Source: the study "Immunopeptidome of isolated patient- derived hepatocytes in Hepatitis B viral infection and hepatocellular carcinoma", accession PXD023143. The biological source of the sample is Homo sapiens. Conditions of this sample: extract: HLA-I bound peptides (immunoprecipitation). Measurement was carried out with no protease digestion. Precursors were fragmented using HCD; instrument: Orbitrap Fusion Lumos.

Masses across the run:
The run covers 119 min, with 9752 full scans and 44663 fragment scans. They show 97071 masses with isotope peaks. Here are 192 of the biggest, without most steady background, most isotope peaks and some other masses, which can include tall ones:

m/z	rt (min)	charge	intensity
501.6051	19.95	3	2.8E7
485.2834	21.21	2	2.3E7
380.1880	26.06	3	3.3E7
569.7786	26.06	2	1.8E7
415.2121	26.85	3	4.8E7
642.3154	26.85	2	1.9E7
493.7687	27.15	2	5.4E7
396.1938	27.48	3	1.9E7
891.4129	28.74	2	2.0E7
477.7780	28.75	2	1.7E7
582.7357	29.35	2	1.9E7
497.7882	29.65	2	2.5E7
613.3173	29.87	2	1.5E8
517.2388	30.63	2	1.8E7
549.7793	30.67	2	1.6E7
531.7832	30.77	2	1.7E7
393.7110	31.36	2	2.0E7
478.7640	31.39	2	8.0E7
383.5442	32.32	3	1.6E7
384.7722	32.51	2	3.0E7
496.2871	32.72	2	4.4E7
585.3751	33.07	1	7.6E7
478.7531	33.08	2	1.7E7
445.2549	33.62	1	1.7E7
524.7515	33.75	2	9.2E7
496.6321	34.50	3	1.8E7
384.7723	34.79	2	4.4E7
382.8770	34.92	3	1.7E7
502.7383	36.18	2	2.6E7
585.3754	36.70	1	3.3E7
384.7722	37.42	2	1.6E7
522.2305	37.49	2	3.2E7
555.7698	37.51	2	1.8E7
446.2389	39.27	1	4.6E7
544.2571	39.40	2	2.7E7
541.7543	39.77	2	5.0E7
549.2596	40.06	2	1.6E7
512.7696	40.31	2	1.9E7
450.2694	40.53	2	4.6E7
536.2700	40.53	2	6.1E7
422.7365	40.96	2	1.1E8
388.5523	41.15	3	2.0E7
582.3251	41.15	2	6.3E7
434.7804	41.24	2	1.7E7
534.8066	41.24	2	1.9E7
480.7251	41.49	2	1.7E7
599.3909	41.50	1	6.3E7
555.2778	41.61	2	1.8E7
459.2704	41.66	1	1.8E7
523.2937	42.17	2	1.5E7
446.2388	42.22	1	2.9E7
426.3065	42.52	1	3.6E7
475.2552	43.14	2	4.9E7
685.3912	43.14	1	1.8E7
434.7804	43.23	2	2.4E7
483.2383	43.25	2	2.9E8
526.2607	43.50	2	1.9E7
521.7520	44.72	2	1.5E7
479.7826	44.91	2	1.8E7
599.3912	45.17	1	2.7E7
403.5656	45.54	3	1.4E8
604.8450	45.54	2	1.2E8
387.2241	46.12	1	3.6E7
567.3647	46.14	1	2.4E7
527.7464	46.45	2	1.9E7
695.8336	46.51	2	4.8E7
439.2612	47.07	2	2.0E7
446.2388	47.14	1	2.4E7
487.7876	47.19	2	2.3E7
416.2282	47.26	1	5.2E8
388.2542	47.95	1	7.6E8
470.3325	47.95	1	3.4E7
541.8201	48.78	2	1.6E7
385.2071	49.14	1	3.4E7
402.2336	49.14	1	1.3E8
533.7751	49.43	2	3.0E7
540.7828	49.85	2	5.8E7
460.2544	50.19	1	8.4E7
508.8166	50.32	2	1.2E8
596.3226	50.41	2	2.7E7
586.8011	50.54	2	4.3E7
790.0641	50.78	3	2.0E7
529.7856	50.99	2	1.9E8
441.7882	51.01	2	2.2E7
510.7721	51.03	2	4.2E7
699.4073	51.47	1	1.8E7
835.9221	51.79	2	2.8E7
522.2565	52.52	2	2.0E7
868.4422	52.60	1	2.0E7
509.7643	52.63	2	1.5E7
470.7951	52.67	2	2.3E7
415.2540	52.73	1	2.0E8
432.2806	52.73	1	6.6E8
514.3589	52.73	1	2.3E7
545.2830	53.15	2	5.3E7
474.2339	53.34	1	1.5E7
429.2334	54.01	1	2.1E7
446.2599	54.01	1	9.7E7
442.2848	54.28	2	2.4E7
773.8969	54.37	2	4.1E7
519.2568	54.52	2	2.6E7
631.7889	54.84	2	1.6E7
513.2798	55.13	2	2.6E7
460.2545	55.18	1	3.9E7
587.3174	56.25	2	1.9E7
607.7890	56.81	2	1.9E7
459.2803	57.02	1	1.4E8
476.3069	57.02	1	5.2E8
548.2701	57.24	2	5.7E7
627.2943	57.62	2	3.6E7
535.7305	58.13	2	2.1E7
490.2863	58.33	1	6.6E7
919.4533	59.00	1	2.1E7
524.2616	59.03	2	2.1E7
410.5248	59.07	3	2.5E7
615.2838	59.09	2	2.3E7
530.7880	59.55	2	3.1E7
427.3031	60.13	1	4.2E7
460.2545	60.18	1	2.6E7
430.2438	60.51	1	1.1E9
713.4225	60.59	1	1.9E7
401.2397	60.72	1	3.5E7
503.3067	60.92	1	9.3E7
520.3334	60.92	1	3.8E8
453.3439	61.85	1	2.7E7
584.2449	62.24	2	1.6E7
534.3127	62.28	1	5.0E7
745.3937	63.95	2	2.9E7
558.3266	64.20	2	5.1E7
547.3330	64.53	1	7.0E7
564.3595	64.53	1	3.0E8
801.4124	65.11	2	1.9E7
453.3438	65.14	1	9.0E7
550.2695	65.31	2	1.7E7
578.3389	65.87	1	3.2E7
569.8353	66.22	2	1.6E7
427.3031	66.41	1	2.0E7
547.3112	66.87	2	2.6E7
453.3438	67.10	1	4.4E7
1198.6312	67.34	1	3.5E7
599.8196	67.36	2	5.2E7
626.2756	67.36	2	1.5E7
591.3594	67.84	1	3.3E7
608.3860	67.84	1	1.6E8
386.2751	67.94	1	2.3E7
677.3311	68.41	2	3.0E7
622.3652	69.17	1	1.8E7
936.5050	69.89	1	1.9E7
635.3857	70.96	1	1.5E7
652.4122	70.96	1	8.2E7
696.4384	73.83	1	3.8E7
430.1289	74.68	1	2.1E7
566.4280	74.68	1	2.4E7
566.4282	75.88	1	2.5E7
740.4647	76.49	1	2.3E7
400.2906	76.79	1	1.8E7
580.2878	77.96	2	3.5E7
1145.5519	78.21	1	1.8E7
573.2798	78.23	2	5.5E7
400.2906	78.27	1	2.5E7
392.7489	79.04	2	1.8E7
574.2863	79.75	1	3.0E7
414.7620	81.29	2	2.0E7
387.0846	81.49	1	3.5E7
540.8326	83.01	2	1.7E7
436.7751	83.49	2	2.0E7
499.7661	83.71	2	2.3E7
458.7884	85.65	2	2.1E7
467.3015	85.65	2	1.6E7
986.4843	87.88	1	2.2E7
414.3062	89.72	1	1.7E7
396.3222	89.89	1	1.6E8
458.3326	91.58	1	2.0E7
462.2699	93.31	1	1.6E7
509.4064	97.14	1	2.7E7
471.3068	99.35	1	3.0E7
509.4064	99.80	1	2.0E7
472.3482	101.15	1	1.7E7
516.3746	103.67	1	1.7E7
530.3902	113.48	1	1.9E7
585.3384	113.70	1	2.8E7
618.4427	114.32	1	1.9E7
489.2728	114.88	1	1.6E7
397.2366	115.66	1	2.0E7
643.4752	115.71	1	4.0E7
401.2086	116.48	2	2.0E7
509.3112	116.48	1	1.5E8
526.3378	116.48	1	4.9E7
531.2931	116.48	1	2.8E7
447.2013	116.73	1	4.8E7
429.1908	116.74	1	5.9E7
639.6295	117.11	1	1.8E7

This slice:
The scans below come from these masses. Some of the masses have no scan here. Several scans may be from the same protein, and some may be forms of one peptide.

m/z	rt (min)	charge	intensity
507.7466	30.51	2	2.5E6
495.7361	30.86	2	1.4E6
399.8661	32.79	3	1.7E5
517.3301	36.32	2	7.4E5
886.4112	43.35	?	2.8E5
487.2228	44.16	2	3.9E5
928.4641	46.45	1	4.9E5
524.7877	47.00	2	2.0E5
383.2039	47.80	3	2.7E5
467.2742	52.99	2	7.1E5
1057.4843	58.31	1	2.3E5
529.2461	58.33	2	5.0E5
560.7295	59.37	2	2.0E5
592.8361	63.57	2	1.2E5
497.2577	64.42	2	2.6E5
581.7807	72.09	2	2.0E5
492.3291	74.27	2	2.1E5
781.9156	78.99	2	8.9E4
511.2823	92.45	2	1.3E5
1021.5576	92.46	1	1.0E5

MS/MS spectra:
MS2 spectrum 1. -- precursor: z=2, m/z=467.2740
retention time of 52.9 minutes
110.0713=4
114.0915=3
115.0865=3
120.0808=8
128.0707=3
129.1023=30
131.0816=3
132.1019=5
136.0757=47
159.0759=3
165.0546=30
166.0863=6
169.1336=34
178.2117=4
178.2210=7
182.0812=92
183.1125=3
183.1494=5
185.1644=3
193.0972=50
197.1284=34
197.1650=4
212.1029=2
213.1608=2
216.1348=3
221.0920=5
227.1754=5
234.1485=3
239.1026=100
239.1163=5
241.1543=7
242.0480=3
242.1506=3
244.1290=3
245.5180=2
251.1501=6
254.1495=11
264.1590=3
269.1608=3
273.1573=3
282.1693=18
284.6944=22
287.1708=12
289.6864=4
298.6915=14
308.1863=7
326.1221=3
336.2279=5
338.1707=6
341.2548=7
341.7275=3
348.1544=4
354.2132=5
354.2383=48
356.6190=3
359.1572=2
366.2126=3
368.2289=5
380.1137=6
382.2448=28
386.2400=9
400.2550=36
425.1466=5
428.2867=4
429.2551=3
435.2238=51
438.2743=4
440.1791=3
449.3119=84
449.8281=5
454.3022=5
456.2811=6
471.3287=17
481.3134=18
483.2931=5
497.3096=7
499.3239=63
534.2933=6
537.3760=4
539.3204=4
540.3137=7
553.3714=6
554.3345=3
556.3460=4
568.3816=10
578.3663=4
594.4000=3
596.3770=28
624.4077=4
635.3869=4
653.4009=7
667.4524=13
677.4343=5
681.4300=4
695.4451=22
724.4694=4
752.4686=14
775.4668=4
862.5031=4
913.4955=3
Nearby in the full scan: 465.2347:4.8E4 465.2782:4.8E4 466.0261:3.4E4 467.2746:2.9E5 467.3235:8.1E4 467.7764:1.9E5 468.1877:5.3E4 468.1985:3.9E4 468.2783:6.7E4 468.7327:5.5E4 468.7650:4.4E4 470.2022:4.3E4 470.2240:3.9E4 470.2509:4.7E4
Sequence: ASKLVPVGY
Reliability: confident, 99%
Alternative assignments: -
Fragment ions:
m/z 239.1026: y2
m/z 182.0812: y1
m/z 499.3239: b5
m/z 435.2238: y4
m/z 136.0757: Y immonium
m/z 400.2550: b4
m/z 169.1336: int VP-CO
m/z 197.1284: int VP
m/z 596.3770: b6
m/z 382.2448: b4-H2O
m/z 695.4451: b7
m/z 481.3134: b5-H2O
m/z 471.3287: a5
m/z 298.6915: b6 2+
m/z 752.4686: b8
m/z 667.4524: a7
m/z 287.1708: b3
m/z 254.1495: int PVG
m/z 568.3816: a6
m/z 341.2548: int KLV
m/z 338.1707: y3
m/z 534.2933: y5
m/z 677.4343: b7-H2O
m/z 221.0920: y2-H2O
m/z 724.4694: a8
m/z 775.4668: y7
m/z 578.3663: b6-H2O
m/z 428.2867: int SKLV
m/z 289.6864: b6-H2O 2+
m/z 862.5031: y8
m/z 185.1644: int LV-CO
m/z 216.1348: int SK
m/z 159.0759: b2
m/z 131.0816: a2
m/z 269.1608: b3-H2O
m/z 213.1608: int LV

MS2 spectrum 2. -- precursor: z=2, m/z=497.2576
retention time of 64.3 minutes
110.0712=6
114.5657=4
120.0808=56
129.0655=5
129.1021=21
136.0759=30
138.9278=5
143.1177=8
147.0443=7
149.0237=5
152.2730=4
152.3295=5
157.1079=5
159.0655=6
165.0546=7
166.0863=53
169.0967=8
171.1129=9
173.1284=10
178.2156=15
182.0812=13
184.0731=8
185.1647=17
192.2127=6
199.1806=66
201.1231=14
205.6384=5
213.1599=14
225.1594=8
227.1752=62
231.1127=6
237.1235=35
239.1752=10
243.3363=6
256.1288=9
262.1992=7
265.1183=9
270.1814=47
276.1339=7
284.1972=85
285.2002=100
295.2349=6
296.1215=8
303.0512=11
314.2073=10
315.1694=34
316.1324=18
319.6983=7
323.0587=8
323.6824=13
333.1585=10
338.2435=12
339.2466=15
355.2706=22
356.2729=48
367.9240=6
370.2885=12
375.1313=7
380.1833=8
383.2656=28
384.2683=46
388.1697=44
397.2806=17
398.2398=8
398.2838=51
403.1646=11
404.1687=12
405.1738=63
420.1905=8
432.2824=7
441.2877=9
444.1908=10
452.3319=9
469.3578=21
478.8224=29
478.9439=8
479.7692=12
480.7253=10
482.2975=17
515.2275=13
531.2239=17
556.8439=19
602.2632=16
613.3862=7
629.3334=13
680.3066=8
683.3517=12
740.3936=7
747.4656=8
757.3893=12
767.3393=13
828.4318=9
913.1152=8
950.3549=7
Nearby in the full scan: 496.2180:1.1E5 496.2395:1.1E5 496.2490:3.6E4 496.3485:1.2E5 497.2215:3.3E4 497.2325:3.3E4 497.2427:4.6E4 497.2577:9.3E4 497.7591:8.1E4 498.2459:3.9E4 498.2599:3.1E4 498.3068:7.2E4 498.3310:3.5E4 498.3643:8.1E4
Sequence: ILSPAM(ox)QAF
Reliability: confident, 99%
Alternative assignments: -
Fragment ions:
m/z 199.1806: a2
m/z 227.1752: b2
m/z 120.0808: F immonium
m/z 166.0863: y1
m/z 237.1235: y2
m/z 316.1324: int PAM(ox)
m/z 482.2975: b5
m/z 629.3334: b6
m/z 767.3393: y7
m/z 515.2275: int PAM(ox)QA
m/z 757.3893: b7
m/z 403.1646: int SPAM(ox)
m/z 314.2073: b3
m/z 444.1908: int PAM(ox)Q
m/z 828.4318: b8
m/z 256.1288: int SPA
m/z 680.3066: y6

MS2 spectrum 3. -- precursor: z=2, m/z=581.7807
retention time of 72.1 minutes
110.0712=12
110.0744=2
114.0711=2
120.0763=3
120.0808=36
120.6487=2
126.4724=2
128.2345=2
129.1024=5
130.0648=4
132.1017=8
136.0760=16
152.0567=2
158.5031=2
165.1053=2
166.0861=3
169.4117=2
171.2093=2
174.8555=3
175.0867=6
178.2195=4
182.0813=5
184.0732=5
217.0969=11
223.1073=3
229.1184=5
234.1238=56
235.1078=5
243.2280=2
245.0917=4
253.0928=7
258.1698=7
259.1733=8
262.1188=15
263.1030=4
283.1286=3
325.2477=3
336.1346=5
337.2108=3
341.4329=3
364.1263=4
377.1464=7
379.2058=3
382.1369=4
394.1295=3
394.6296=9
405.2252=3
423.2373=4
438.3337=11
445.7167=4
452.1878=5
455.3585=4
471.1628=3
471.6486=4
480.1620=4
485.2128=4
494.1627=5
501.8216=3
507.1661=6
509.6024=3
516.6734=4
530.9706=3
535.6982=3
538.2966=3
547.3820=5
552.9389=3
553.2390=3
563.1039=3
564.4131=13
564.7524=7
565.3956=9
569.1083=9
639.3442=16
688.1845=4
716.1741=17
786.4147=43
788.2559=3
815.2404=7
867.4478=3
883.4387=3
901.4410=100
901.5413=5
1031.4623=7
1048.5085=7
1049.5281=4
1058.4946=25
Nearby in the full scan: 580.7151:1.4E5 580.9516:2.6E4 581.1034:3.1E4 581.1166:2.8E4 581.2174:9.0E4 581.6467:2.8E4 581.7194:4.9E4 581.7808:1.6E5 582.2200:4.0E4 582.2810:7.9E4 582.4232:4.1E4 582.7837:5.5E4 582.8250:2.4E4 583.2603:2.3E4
Sequence: NFDFTRSYL
Reliability: confident, 99%
Alternative assignments: -
Fragment ions:
m/z 901.4410: y7
m/z 234.1238: a2
m/z 786.4147: y6
m/z 120.0808: F immonium
m/z 639.3442: y5
m/z 136.0760: Y immonium
m/z 262.1188: b2
m/z 132.1017: y1
m/z 1048.5085: y8
m/z 1031.4623: b8
m/z 377.1464: b3
m/z 235.1078: int FD-CO
m/z 245.0917: b2-NH3
m/z 263.1030: int FD
m/z 405.2252: int FTR
m/z 883.4387: y7-H2O
m/z 538.2966: y4

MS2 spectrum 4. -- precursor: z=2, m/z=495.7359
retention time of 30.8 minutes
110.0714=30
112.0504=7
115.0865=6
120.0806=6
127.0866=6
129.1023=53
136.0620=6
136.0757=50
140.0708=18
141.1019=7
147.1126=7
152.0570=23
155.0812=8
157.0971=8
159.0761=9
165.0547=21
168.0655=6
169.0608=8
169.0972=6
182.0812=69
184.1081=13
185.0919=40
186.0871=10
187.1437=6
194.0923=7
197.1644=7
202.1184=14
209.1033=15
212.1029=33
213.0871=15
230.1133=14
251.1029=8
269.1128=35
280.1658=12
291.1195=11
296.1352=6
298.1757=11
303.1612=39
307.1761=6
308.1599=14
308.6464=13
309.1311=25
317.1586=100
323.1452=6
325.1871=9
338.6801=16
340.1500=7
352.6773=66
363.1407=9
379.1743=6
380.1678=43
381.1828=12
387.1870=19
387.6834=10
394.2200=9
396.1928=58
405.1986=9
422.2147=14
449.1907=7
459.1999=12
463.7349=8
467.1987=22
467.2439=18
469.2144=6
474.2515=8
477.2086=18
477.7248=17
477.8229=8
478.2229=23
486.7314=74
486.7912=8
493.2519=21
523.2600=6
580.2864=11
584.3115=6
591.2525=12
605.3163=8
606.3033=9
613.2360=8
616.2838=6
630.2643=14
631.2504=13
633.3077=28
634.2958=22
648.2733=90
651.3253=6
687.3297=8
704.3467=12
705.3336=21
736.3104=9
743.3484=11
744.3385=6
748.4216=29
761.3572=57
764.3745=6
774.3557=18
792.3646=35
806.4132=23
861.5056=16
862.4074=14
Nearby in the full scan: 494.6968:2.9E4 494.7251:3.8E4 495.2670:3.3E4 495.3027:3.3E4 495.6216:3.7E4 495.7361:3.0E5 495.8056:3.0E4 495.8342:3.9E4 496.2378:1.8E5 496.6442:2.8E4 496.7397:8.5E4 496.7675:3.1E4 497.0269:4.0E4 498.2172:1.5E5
Sequence: QTIGNHASY
Reliability: confident, 99%
Alternative assignments: -
Fragment ions:
m/z 317.1586: b6-H2O 2+
m/z 648.2733: y6
m/z 486.7314: precursor-H2O 2+
m/z 182.0812: y1
m/z 352.6773: b7-H2O 2+
m/z 396.1928: b8-H2O 2+
m/z 761.3572: y7
m/z 136.0757: Y immonium
m/z 380.1678: int GNHA
m/z 269.1128: y2
m/z 792.3646: b8-NH3
m/z 212.1029: b2-H2O
m/z 110.0714: H immonium
m/z 633.3077: b6-H2O
m/z 309.1311: int GNH
m/z 634.2958: b6-NH3
m/z 705.3336: b7-NH3
m/z 477.2086: y4
m/z 213.0871: b2-NH3
m/z 209.1033: int HA
m/z 862.4074: y8
m/z 202.1184: a2
m/z 422.2147: int IGNH
m/z 630.2643: y6-H2O
m/z 230.1133: b2
m/z 631.2504: y6-NH3
m/z 591.2525: y5
m/z 381.1828: y7 2+
m/z 459.1999: y4-H2O
m/z 704.3467: b7-H2O
m/z 743.3484: y7-H2O
m/z 405.1986: b8 2+
m/z 325.1871: b3-H2O
m/z 159.0761: int AS
m/z 251.1029: y2-H2O
m/z 340.1500: y3
m/z 296.1352: int HAS
m/z 744.3385: y7-NH3
m/z 323.1452: int NHA
m/z 651.3253: b6

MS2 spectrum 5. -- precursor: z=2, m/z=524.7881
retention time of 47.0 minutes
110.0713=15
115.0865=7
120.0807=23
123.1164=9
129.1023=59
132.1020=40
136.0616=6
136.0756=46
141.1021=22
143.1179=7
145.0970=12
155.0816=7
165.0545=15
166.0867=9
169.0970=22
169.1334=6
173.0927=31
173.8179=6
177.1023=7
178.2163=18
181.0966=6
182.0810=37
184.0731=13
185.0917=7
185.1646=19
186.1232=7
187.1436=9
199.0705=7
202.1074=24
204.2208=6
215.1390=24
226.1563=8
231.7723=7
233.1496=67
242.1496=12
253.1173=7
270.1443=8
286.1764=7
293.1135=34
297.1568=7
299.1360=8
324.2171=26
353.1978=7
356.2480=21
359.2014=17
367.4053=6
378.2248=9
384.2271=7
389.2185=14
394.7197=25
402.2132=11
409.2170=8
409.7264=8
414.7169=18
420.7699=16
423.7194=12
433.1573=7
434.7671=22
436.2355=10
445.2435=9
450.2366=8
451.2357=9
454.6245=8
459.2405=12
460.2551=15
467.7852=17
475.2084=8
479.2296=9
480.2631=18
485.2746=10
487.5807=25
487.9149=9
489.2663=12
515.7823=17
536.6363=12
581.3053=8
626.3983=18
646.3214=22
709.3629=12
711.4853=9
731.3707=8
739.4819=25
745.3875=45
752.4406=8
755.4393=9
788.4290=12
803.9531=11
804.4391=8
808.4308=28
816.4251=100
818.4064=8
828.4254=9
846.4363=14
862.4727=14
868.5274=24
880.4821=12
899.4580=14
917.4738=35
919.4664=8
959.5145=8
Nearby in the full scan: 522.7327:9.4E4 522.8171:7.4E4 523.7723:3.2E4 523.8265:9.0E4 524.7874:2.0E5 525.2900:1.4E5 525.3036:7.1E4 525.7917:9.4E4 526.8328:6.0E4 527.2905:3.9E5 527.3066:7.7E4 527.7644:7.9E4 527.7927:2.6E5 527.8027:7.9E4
Sequence: APYKGEVATL
Reliability: confident, 99%
Alternative assignments: -
Fragment ions:
m/z 816.4251: b8
m/z 233.1496: y2
m/z 136.0756: Y immonium
m/z 745.3875: b7
m/z 132.1020: y1
m/z 917.4738: b9
m/z 215.1390: y2-H2O
m/z 646.3214: b6
m/z 141.1021: a2
m/z 169.0970: b2
m/z 480.2631: y9-H2O 2+
m/z 515.7823: precursor-H2O 2+
m/z 460.2551: b4
m/z 862.4727: y8-H2O
m/z 899.4580: b9-H2O
m/z 389.2185: int PYK
m/z 880.4821: y8
m/z 788.4290: a8
m/z 459.2405: b9 2+
m/z 489.2663: y9 2+
m/z 450.2366: b9-H2O 2+
m/z 959.5145: y9-H2O
m/z 286.1764: y3-H2O

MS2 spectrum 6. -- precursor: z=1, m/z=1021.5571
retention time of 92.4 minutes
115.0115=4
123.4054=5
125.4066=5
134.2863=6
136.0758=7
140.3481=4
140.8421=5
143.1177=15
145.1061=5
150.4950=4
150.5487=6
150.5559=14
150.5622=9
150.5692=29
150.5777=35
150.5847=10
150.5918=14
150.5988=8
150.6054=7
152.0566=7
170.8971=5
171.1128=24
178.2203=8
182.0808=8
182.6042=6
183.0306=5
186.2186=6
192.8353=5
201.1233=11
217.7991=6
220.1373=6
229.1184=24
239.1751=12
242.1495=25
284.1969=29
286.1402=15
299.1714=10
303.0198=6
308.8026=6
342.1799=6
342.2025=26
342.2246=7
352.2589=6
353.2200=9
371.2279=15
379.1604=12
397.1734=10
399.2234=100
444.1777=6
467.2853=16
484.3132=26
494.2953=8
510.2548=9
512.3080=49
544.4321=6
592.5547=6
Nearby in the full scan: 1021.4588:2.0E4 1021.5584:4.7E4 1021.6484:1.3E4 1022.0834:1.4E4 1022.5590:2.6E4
Sequence: GIIDILQSY
Reliability: confident, 99%
Alternative assignments: -
Fragment ions:
m/z 399.2234: b4
m/z 512.3080: b5
m/z 284.1969: b3
m/z 484.3132: a5
m/z 342.2025: int IID
m/z 171.1128: b2
m/z 143.1177: a2
m/z 371.2279: a4
m/z 379.1604: y3-H2O
m/z 397.1734: y3
m/z 510.2548: y4
m/z 182.0808: y1
m/z 494.2953: b5-H2O
m/z 136.0758: Y immonium

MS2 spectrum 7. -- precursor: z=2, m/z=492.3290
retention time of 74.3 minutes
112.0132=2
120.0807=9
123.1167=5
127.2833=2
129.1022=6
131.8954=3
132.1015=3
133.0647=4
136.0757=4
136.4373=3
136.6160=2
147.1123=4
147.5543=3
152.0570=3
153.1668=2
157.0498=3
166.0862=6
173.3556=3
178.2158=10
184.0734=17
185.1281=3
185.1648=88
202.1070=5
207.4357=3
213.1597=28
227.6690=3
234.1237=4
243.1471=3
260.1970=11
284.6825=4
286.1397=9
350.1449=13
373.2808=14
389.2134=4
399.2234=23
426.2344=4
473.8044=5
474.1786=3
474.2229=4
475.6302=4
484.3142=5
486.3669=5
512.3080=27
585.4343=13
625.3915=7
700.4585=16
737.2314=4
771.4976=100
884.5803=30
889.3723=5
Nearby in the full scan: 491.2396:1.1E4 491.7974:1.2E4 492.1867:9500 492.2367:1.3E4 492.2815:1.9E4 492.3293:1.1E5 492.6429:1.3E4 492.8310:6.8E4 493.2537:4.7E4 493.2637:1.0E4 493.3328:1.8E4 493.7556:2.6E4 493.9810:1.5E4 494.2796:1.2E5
Sequence: VLADVILLK
Reliability: confident, 99%
Alternative assignments: -
Fragment ions:
m/z 771.4976: y7
m/z 185.1648: a2
m/z 884.5803: y8
m/z 213.1597: b2
m/z 399.2234: b4
m/z 700.4585: y6
m/z 373.2808: y3
m/z 585.4343: y5
m/z 260.1970: y2
m/z 286.1397: int ADV
m/z 129.1022: y1-H2O
m/z 486.3669: y4
m/z 147.1123: y1
m/z 185.1281: int LA

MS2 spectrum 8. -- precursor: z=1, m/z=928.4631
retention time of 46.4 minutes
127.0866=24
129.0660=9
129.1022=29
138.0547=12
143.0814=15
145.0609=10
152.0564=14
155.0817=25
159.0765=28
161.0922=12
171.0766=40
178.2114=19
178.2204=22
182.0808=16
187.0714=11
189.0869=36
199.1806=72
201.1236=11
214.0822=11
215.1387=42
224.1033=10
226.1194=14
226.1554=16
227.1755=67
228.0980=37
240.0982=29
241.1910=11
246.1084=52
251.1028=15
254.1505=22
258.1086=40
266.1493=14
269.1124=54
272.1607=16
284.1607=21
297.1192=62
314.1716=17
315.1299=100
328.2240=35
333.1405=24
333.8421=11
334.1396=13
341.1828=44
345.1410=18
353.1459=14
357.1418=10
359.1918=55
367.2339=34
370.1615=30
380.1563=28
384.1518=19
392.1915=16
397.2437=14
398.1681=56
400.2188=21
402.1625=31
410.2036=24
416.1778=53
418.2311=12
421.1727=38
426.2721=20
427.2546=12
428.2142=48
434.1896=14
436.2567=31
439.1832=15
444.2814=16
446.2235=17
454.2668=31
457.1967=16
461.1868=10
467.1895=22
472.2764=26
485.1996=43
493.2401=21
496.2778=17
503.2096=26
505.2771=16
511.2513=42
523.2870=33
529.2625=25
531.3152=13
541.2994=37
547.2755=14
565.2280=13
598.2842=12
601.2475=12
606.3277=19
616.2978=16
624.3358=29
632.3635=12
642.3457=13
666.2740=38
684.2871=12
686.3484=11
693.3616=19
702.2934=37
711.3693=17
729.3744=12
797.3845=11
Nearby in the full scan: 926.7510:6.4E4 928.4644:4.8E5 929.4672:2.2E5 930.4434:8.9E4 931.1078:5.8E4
Sequence: ILTGSSTSY
Reliability: confident, 99%
Alternative assignments: -
Fragment ions:
m/z 199.1806: a2
m/z 227.1755: b2
m/z 359.1918: int LTGS
m/z 269.1124: y2
m/z 246.1084: int TGS
m/z 541.2994: b6-H2O
m/z 228.0980: int TGS-H2O
m/z 702.2934: y7
m/z 328.2240: b3
m/z 367.2339: b4-H2O
m/z 454.2668: b5-H2O
m/z 370.1615: y3
m/z 472.2764: b5
m/z 333.1405: int TGSS
m/z 254.1505: int LTG-H2O
m/z 457.1967: y4
m/z 272.1607: int LTG
m/z 182.0808: y1
m/z 444.2814: a5
m/z 251.1028: y2-H2O
m/z 439.1832: y4-H2O
m/z 642.3457: b7-H2O
m/z 601.2475: y6
m/z 729.3744: b8-H2O
m/z 684.2871: y7-H2O

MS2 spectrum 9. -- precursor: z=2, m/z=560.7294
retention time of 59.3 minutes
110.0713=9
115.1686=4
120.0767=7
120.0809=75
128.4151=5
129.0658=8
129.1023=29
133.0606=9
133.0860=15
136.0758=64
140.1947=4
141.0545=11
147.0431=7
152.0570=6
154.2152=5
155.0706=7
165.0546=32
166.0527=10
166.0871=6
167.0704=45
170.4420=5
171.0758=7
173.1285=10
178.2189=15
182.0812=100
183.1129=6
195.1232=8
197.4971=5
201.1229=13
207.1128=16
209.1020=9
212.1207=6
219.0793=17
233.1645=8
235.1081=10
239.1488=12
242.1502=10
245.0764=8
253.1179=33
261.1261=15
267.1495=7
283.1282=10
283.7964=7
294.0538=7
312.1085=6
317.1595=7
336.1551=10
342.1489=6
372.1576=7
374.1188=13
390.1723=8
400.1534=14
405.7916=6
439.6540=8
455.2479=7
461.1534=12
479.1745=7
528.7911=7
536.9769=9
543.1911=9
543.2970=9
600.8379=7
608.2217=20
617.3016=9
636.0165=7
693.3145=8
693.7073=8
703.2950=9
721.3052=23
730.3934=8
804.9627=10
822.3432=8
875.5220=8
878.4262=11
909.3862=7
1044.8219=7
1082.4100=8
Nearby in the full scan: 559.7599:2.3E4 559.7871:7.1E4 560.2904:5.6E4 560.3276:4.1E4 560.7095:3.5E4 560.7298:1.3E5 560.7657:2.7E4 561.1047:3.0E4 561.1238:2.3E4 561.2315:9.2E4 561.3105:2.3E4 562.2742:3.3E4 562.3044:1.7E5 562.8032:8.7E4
Sequence: FSDEEIM(ox)AY
Reliability: confident, 99%
Alternative assignments: -
Fragment ions:
m/z 182.0812: y1
m/z 120.0809: F immonium
m/z 136.0758: Y immonium
m/z 253.1179: y2
m/z 721.3052: b6
m/z 608.2217: b5
m/z 207.1128: a2
m/z 400.1534: y3
m/z 374.1188: int DEE
m/z 461.1534: int SDEE
m/z 235.1081: b2
m/z 336.1551: y3-CH4SO
m/z 703.2950: b6-H2O
m/z 390.1723: int EIM(ox)
m/z 372.1576: int EIM(ox)-H2O
m/z 909.3862: y8-CH4SO
m/z 479.1745: b4

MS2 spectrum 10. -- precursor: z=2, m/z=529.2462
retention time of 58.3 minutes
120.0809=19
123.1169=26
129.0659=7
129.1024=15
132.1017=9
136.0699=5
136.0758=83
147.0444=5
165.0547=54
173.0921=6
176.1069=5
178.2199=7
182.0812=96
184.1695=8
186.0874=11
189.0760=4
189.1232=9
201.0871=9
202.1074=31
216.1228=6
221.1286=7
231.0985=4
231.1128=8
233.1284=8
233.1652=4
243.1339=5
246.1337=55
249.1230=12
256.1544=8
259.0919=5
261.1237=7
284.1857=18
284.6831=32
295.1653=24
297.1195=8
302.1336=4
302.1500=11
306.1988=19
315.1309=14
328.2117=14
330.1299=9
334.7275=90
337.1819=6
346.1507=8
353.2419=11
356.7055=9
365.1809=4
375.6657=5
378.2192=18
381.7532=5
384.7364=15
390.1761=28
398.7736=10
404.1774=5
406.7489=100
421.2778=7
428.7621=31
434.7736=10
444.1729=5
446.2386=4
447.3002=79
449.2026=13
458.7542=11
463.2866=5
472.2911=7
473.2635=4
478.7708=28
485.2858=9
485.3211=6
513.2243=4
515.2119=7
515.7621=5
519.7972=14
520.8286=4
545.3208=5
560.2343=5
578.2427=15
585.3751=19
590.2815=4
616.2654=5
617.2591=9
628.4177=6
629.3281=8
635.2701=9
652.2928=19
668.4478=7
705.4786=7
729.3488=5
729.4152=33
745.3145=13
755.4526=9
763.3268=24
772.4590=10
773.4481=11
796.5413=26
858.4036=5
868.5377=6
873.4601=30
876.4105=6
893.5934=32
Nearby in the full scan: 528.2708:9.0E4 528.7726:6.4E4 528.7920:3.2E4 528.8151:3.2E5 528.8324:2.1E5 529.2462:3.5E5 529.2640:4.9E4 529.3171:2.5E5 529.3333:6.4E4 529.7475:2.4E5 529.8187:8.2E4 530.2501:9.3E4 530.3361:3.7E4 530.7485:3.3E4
Sequence: FTAEEGQLY
Reliability: confident, 99%
Alternative assignments: -
Fragment ions:
m/z 182.0812: y1
m/z 136.0758: Y immonium
m/z 295.1653: y2
m/z 763.3268: b7
m/z 120.0809: F immonium
m/z 578.2427: b5
m/z 315.1309: int EGQ
m/z 449.2026: b4
m/z 745.3145: b7-H2O
m/z 249.1230: b2
m/z 302.1500: b3-H2O
m/z 330.1299: int AEE
m/z 617.2591: b6-H2O
m/z 635.2701: b6
m/z 231.1128: b2-H2O
m/z 297.1195: int EGQ-H2O
m/z 221.1286: a2
m/z 876.4105: b8
m/z 858.4036: b8-H2O
m/z 444.1729: int EEGQ
m/z 560.2343: b5-H2O
m/z 302.1336: int TAE

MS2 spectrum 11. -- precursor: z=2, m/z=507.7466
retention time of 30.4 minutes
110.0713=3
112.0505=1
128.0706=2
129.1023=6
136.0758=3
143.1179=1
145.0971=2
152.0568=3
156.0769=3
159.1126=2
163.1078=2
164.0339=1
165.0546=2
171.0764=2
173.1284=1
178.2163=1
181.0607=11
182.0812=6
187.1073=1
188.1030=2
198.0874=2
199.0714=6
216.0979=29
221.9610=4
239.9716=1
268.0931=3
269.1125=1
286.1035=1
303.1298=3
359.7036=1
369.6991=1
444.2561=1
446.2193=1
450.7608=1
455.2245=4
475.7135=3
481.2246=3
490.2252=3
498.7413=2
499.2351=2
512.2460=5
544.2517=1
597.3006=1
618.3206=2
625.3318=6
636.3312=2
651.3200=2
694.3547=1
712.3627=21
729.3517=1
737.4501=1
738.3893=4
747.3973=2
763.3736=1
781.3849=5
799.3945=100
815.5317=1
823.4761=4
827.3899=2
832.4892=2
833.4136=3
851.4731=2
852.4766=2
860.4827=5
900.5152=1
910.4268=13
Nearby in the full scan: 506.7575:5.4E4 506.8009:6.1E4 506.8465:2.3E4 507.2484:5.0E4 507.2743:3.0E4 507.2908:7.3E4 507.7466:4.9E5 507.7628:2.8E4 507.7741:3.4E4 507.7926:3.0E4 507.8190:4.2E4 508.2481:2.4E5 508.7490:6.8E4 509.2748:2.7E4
Sequence: SQSSLRSSY
Reliability: confident, 99%
Alternative assignments: -
Fragment ions:
m/z 799.3945: y7
m/z 216.0979: b2
m/z 712.3627: y6
m/z 910.4268: y8-NH3
m/z 625.3318: y5
m/z 182.0812: y1
m/z 199.0714: b2-NH3
m/z 781.3849: y7-H2O
m/z 512.2460: y4
m/z 455.2245: y8-H2O 2+
m/z 303.1298: b3
m/z 136.0758: Y immonium
m/z 833.4136: b8
m/z 188.1030: a2
m/z 498.7413: precursor-H2O 2+
m/z 499.2351: precursor-NH3 2+
m/z 198.0874: b2-H2O
m/z 729.3517: b7-NH3
m/z 286.1035: b3-NH3
m/z 269.1125: y2
m/z 444.2561: int SSLR
m/z 694.3547: y6-H2O

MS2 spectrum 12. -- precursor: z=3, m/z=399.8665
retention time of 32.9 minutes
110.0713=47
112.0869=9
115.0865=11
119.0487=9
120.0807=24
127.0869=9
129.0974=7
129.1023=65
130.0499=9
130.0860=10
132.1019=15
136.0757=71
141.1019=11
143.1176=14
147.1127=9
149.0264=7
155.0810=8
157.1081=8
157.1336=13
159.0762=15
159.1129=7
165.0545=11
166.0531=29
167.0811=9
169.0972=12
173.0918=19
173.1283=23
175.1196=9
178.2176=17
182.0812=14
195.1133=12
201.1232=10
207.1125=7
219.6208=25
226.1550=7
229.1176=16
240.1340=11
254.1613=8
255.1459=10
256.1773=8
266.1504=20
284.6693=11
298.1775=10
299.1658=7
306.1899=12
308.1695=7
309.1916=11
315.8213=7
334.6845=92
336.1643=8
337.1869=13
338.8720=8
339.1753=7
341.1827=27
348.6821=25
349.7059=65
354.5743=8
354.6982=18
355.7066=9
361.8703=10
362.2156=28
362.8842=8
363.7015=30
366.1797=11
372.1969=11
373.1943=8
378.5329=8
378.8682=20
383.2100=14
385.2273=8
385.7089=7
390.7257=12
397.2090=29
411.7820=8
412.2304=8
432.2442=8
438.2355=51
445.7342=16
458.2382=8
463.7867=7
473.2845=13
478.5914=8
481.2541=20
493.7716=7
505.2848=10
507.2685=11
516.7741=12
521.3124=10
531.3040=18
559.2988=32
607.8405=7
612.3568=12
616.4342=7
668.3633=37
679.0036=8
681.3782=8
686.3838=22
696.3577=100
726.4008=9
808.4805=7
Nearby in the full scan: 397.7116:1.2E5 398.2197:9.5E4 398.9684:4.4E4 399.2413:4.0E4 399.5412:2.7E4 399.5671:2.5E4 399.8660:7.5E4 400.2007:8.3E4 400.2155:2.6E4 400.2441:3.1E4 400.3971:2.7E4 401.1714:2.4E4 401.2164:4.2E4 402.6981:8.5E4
Sequence: APRSFHPPAAM(ox)
Reliability: confident, 99%
Alternative assignments: -
Fragment ions:
m/z 696.3577: b6
m/z 438.2355: y5-CH4SO
m/z 110.0713: H immonium
m/z 668.3633: a6
m/z 559.2988: b5
m/z 397.2090: b7 2+
m/z 166.0531: y1
m/z 341.1827: y4-CH4SO
m/z 348.6821: b6 2+
m/z 120.0807: F immonium
m/z 266.1504: int PPA
m/z 481.2541: b9 2+
m/z 173.0918: y2-CH4SO
m/z 531.3040: a5
m/z 445.7342: b8 2+
m/z 337.1869: int PPAA
m/z 169.0972: b2
m/z 516.7741: b10 2+
m/z 141.1019: a2
m/z 240.1340: int PAA
m/z 112.0869: R-NH3 immonium
m/z 378.5329: precursor-CH4SO 3+
m/z 412.2304: b4
m/z 308.1695: b3-NH3

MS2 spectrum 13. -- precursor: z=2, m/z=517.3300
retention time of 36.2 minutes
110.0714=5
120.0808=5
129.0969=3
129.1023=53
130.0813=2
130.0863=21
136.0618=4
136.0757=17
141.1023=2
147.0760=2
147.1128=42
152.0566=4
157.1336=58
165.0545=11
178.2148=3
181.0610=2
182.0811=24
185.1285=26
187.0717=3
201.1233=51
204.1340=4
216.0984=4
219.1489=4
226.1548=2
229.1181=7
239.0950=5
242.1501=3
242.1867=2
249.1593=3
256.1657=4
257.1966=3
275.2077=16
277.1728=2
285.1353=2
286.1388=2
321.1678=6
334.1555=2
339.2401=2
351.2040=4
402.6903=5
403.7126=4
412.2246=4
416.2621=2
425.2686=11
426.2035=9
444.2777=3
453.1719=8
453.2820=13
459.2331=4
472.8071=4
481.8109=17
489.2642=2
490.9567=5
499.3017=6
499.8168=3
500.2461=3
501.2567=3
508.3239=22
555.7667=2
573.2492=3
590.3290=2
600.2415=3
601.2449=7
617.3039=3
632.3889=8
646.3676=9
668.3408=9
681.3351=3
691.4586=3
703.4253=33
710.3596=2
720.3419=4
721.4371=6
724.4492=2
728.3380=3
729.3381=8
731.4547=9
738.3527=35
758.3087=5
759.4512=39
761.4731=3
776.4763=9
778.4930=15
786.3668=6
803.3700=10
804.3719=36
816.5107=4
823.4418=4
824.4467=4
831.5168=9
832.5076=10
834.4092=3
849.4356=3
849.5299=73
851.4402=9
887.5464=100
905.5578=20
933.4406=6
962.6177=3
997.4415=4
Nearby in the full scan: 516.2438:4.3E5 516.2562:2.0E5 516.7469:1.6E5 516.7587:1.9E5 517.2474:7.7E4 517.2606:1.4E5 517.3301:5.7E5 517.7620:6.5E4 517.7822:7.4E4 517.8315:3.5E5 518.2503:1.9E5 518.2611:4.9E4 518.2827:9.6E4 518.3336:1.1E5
Sequence: ALASRFLKK
Reliability: confident, 99%
Alternative assignments: -
Fragment ions:
m/z 887.5464: b8
m/z 849.5299: y7
m/z 157.1336: a2
m/z 129.1023: y1-H2O
m/z 147.1128: y1
m/z 759.4512: b7
m/z 185.1285: b2
m/z 508.3239: precursor-H2O 2+
m/z 130.0863: y1-NH3
m/z 481.8109: y8 2+
m/z 275.2077: y2
m/z 778.4930: y6
m/z 425.2686: y7 2+
m/z 832.5076: y7-NH3
m/z 646.3676: b6
m/z 731.4547: a7
m/z 831.5168: y7-H2O
m/z 499.3017: b5
m/z 120.0808: F immonium
m/z 472.8071: y8-H2O 2+
m/z 256.1657: b3
m/z 962.6177: y8
m/z 761.4731: y6-NH3
m/z 691.4586: y5
m/z 257.1966: y2-H2O
m/z 444.2777: b8 2+
m/z 416.2621: y7-H2O 2+
m/z 242.1867: int LK

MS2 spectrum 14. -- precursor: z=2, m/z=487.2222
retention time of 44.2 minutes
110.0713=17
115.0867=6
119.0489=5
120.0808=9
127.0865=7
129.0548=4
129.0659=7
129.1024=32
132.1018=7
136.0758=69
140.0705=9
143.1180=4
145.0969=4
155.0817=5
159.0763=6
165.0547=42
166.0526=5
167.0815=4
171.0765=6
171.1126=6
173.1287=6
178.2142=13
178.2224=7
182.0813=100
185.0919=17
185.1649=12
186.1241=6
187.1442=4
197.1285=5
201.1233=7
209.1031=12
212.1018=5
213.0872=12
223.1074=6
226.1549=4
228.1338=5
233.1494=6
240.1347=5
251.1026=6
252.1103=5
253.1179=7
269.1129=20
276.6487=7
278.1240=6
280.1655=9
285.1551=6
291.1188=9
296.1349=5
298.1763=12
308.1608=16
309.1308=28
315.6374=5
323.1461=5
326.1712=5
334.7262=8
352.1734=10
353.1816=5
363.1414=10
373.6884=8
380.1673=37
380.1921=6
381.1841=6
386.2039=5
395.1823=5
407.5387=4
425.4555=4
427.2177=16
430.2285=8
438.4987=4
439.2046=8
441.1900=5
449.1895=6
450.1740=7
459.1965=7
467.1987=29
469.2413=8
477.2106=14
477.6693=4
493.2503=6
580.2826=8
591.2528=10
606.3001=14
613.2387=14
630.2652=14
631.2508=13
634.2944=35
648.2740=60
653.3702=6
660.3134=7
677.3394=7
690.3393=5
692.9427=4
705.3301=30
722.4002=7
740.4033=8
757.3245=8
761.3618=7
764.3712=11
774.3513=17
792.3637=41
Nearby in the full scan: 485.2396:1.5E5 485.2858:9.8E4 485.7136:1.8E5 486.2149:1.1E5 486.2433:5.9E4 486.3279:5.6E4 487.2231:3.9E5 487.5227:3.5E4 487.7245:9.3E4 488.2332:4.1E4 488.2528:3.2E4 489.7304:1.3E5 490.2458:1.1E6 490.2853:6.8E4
Relative to scan 4, the neutral mass is about 17.03 Da lighter. The peaks in common include scan 4's y1, y2, y4, y5, y6, y7 and y7 2+. Shifted by that mass: scan 4's b2 to 213.0872, b6 to 634.2944.
Sequence: (pyro)-QTIGNHASY
Reliability: confident, 99%
Alternative assignments: -
Fragment ions:
m/z 182.0813: y1
m/z 136.0758: Y immonium
m/z 648.2740: y6
m/z 792.3637: b8
m/z 380.1673: int GNHA
m/z 634.2944: b6
m/z 705.3301: b7
m/z 309.1308: int GNH
m/z 269.1129: y2
m/z 774.3513: b8-H2O
m/z 185.0919: a2
m/z 110.0713: H immonium
m/z 308.1608: b3-H2O
m/z 606.3001: a6
m/z 630.2652: y6-H2O
m/z 477.2106: y4
m/z 631.2508: y6-NH3
m/z 213.0872: b2
m/z 209.1031: int HA
m/z 298.1763: a3
m/z 764.3712: a8
m/z 591.2528: y5
m/z 459.1965: y4-H2O
m/z 677.3394: a7
m/z 761.3618: y7
m/z 251.1026: y2-H2O
m/z 285.1551: int IGN
m/z 171.1126: int IG
m/z 381.1841: y7 2+
m/z 278.1240: int HAS-H2O
m/z 159.0763: int AS
m/z 386.2039: int TIGN
m/z 326.1712: b3
m/z 315.6374: y6-H2O 2+
m/z 252.1103: int NH
m/z 323.1461: int NHA
m/z 296.1349: int HAS
m/z 143.1180: int IG-CO

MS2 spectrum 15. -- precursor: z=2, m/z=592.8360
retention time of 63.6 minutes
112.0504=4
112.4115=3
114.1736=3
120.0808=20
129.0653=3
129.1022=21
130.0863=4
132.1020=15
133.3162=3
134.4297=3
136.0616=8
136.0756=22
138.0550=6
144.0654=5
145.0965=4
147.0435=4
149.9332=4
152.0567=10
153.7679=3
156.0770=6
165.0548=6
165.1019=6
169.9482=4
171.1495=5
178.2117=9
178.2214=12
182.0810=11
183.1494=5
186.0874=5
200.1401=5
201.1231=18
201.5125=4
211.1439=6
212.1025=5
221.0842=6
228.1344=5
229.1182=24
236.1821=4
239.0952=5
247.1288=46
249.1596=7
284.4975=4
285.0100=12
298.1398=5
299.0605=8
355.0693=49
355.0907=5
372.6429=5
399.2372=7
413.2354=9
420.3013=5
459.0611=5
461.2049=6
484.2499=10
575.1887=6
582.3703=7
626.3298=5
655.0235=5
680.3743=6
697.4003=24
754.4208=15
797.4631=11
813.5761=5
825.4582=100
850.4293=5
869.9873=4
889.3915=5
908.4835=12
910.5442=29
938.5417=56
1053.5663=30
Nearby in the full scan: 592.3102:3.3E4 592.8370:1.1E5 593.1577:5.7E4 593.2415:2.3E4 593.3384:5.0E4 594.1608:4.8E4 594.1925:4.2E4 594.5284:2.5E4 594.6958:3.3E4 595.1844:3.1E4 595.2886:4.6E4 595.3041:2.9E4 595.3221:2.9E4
Sequence: LQRLADGAIDL
Reliability: confident, 99%
Alternative assignments: -
Fragment ions:
m/z 825.4582: b8
m/z 938.5417: b9
m/z 247.1288: y2
m/z 1053.5663: b10
m/z 910.5442: a9
m/z 697.4003: b6
m/z 229.1182: y2-H2O
m/z 132.1020: y1
m/z 754.4208: b7
m/z 797.4631: a8
m/z 413.2354: b8 2+
m/z 582.3703: b5
m/z 680.3743: b6-NH3
m/z 129.0653: int GA

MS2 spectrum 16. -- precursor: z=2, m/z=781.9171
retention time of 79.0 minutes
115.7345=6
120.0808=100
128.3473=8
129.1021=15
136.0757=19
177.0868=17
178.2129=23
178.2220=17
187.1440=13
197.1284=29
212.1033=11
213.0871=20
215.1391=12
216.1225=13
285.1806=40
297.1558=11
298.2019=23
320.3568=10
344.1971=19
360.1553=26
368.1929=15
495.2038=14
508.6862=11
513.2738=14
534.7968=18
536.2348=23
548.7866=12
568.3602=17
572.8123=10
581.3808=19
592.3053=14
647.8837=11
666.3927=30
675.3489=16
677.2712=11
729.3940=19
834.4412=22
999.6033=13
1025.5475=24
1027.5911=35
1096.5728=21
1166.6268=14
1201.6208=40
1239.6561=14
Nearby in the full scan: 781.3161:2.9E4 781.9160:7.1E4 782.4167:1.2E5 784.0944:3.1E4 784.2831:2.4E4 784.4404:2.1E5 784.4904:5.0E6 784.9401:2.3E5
Sequence: LTFPNGVKGLPDFAS
Reliability: fairly confident, 90%
Alternative assignments: -
Fragment ions:
m/z 120.0808: F immonium
m/z 1201.6208: y12
m/z 1027.5911: b10
m/z 197.1284: b2-H2O
m/z 360.1553: int PDF
m/z 536.2348: y5
m/z 834.4412: y8
m/z 213.0871: int PD
m/z 729.3940: b7
m/z 344.1971: b3-H2O
m/z 177.0868: y2
m/z 368.1929: int PNGV
m/z 592.3053: y12-H2O 2+
m/z 187.1440: a2
m/z 999.6033: a10
m/z 215.1391: b2
m/z 212.1033: int PN

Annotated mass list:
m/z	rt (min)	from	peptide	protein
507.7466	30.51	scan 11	SQSSLRSSY	PDLIM2
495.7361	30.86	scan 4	QTIGNHASY	PSMD13
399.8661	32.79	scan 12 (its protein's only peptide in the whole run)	APRSFHPPAAM(ox)	VCF1 (rests on one peptide)
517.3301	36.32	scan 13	ALASRFLKK	EIF3CL (or a close relative)
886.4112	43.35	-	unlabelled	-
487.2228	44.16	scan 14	(pyro)-QTIGNHASY	PSMD13
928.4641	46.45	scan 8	ILTGSSTSY	DDOST
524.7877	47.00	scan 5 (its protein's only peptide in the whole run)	APYKGEVATL	DPYS (rests on one peptide)
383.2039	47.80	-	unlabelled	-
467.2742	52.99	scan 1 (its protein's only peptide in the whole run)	ASKLVPVGY	EEF1D (rests on one peptide)
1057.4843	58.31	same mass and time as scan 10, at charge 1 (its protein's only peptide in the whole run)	FTAEEGQLY	AR (rests on one peptide)
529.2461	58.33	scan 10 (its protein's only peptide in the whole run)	FTAEEGQLY	AR (rests on one peptide)
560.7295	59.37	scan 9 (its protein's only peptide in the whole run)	FSDEEIM(ox)AY	CLEC16A (rests on one peptide)
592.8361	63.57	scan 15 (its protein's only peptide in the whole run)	LQRLADGAIDL	ACADVL (rests on one peptide)
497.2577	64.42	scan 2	ILSPAM(ox)QAF	NCKAP1L
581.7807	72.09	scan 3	NFDFTRSYL	NCKAP1L
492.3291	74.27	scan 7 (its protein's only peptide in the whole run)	VLADVILLK	FOXRED2 (rests on one peptide)
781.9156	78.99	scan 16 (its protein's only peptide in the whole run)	LTFPNGVKGLPDFAS	DECR2 (rests on one peptide)
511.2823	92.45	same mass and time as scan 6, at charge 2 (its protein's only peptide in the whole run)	GIIDILQSY	PIPSL (or a close relative) (rests on one peptide)
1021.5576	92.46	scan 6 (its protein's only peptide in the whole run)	GIIDILQSY	PIPSL (or a close relative) (rests on one peptide)

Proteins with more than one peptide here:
- Scans 2 and 3: 2 peptides of Nck-associated protein 1-like (NCKAP1L, P55160). These scans cover residues 124-132 and 807-815 of its 1127 residues.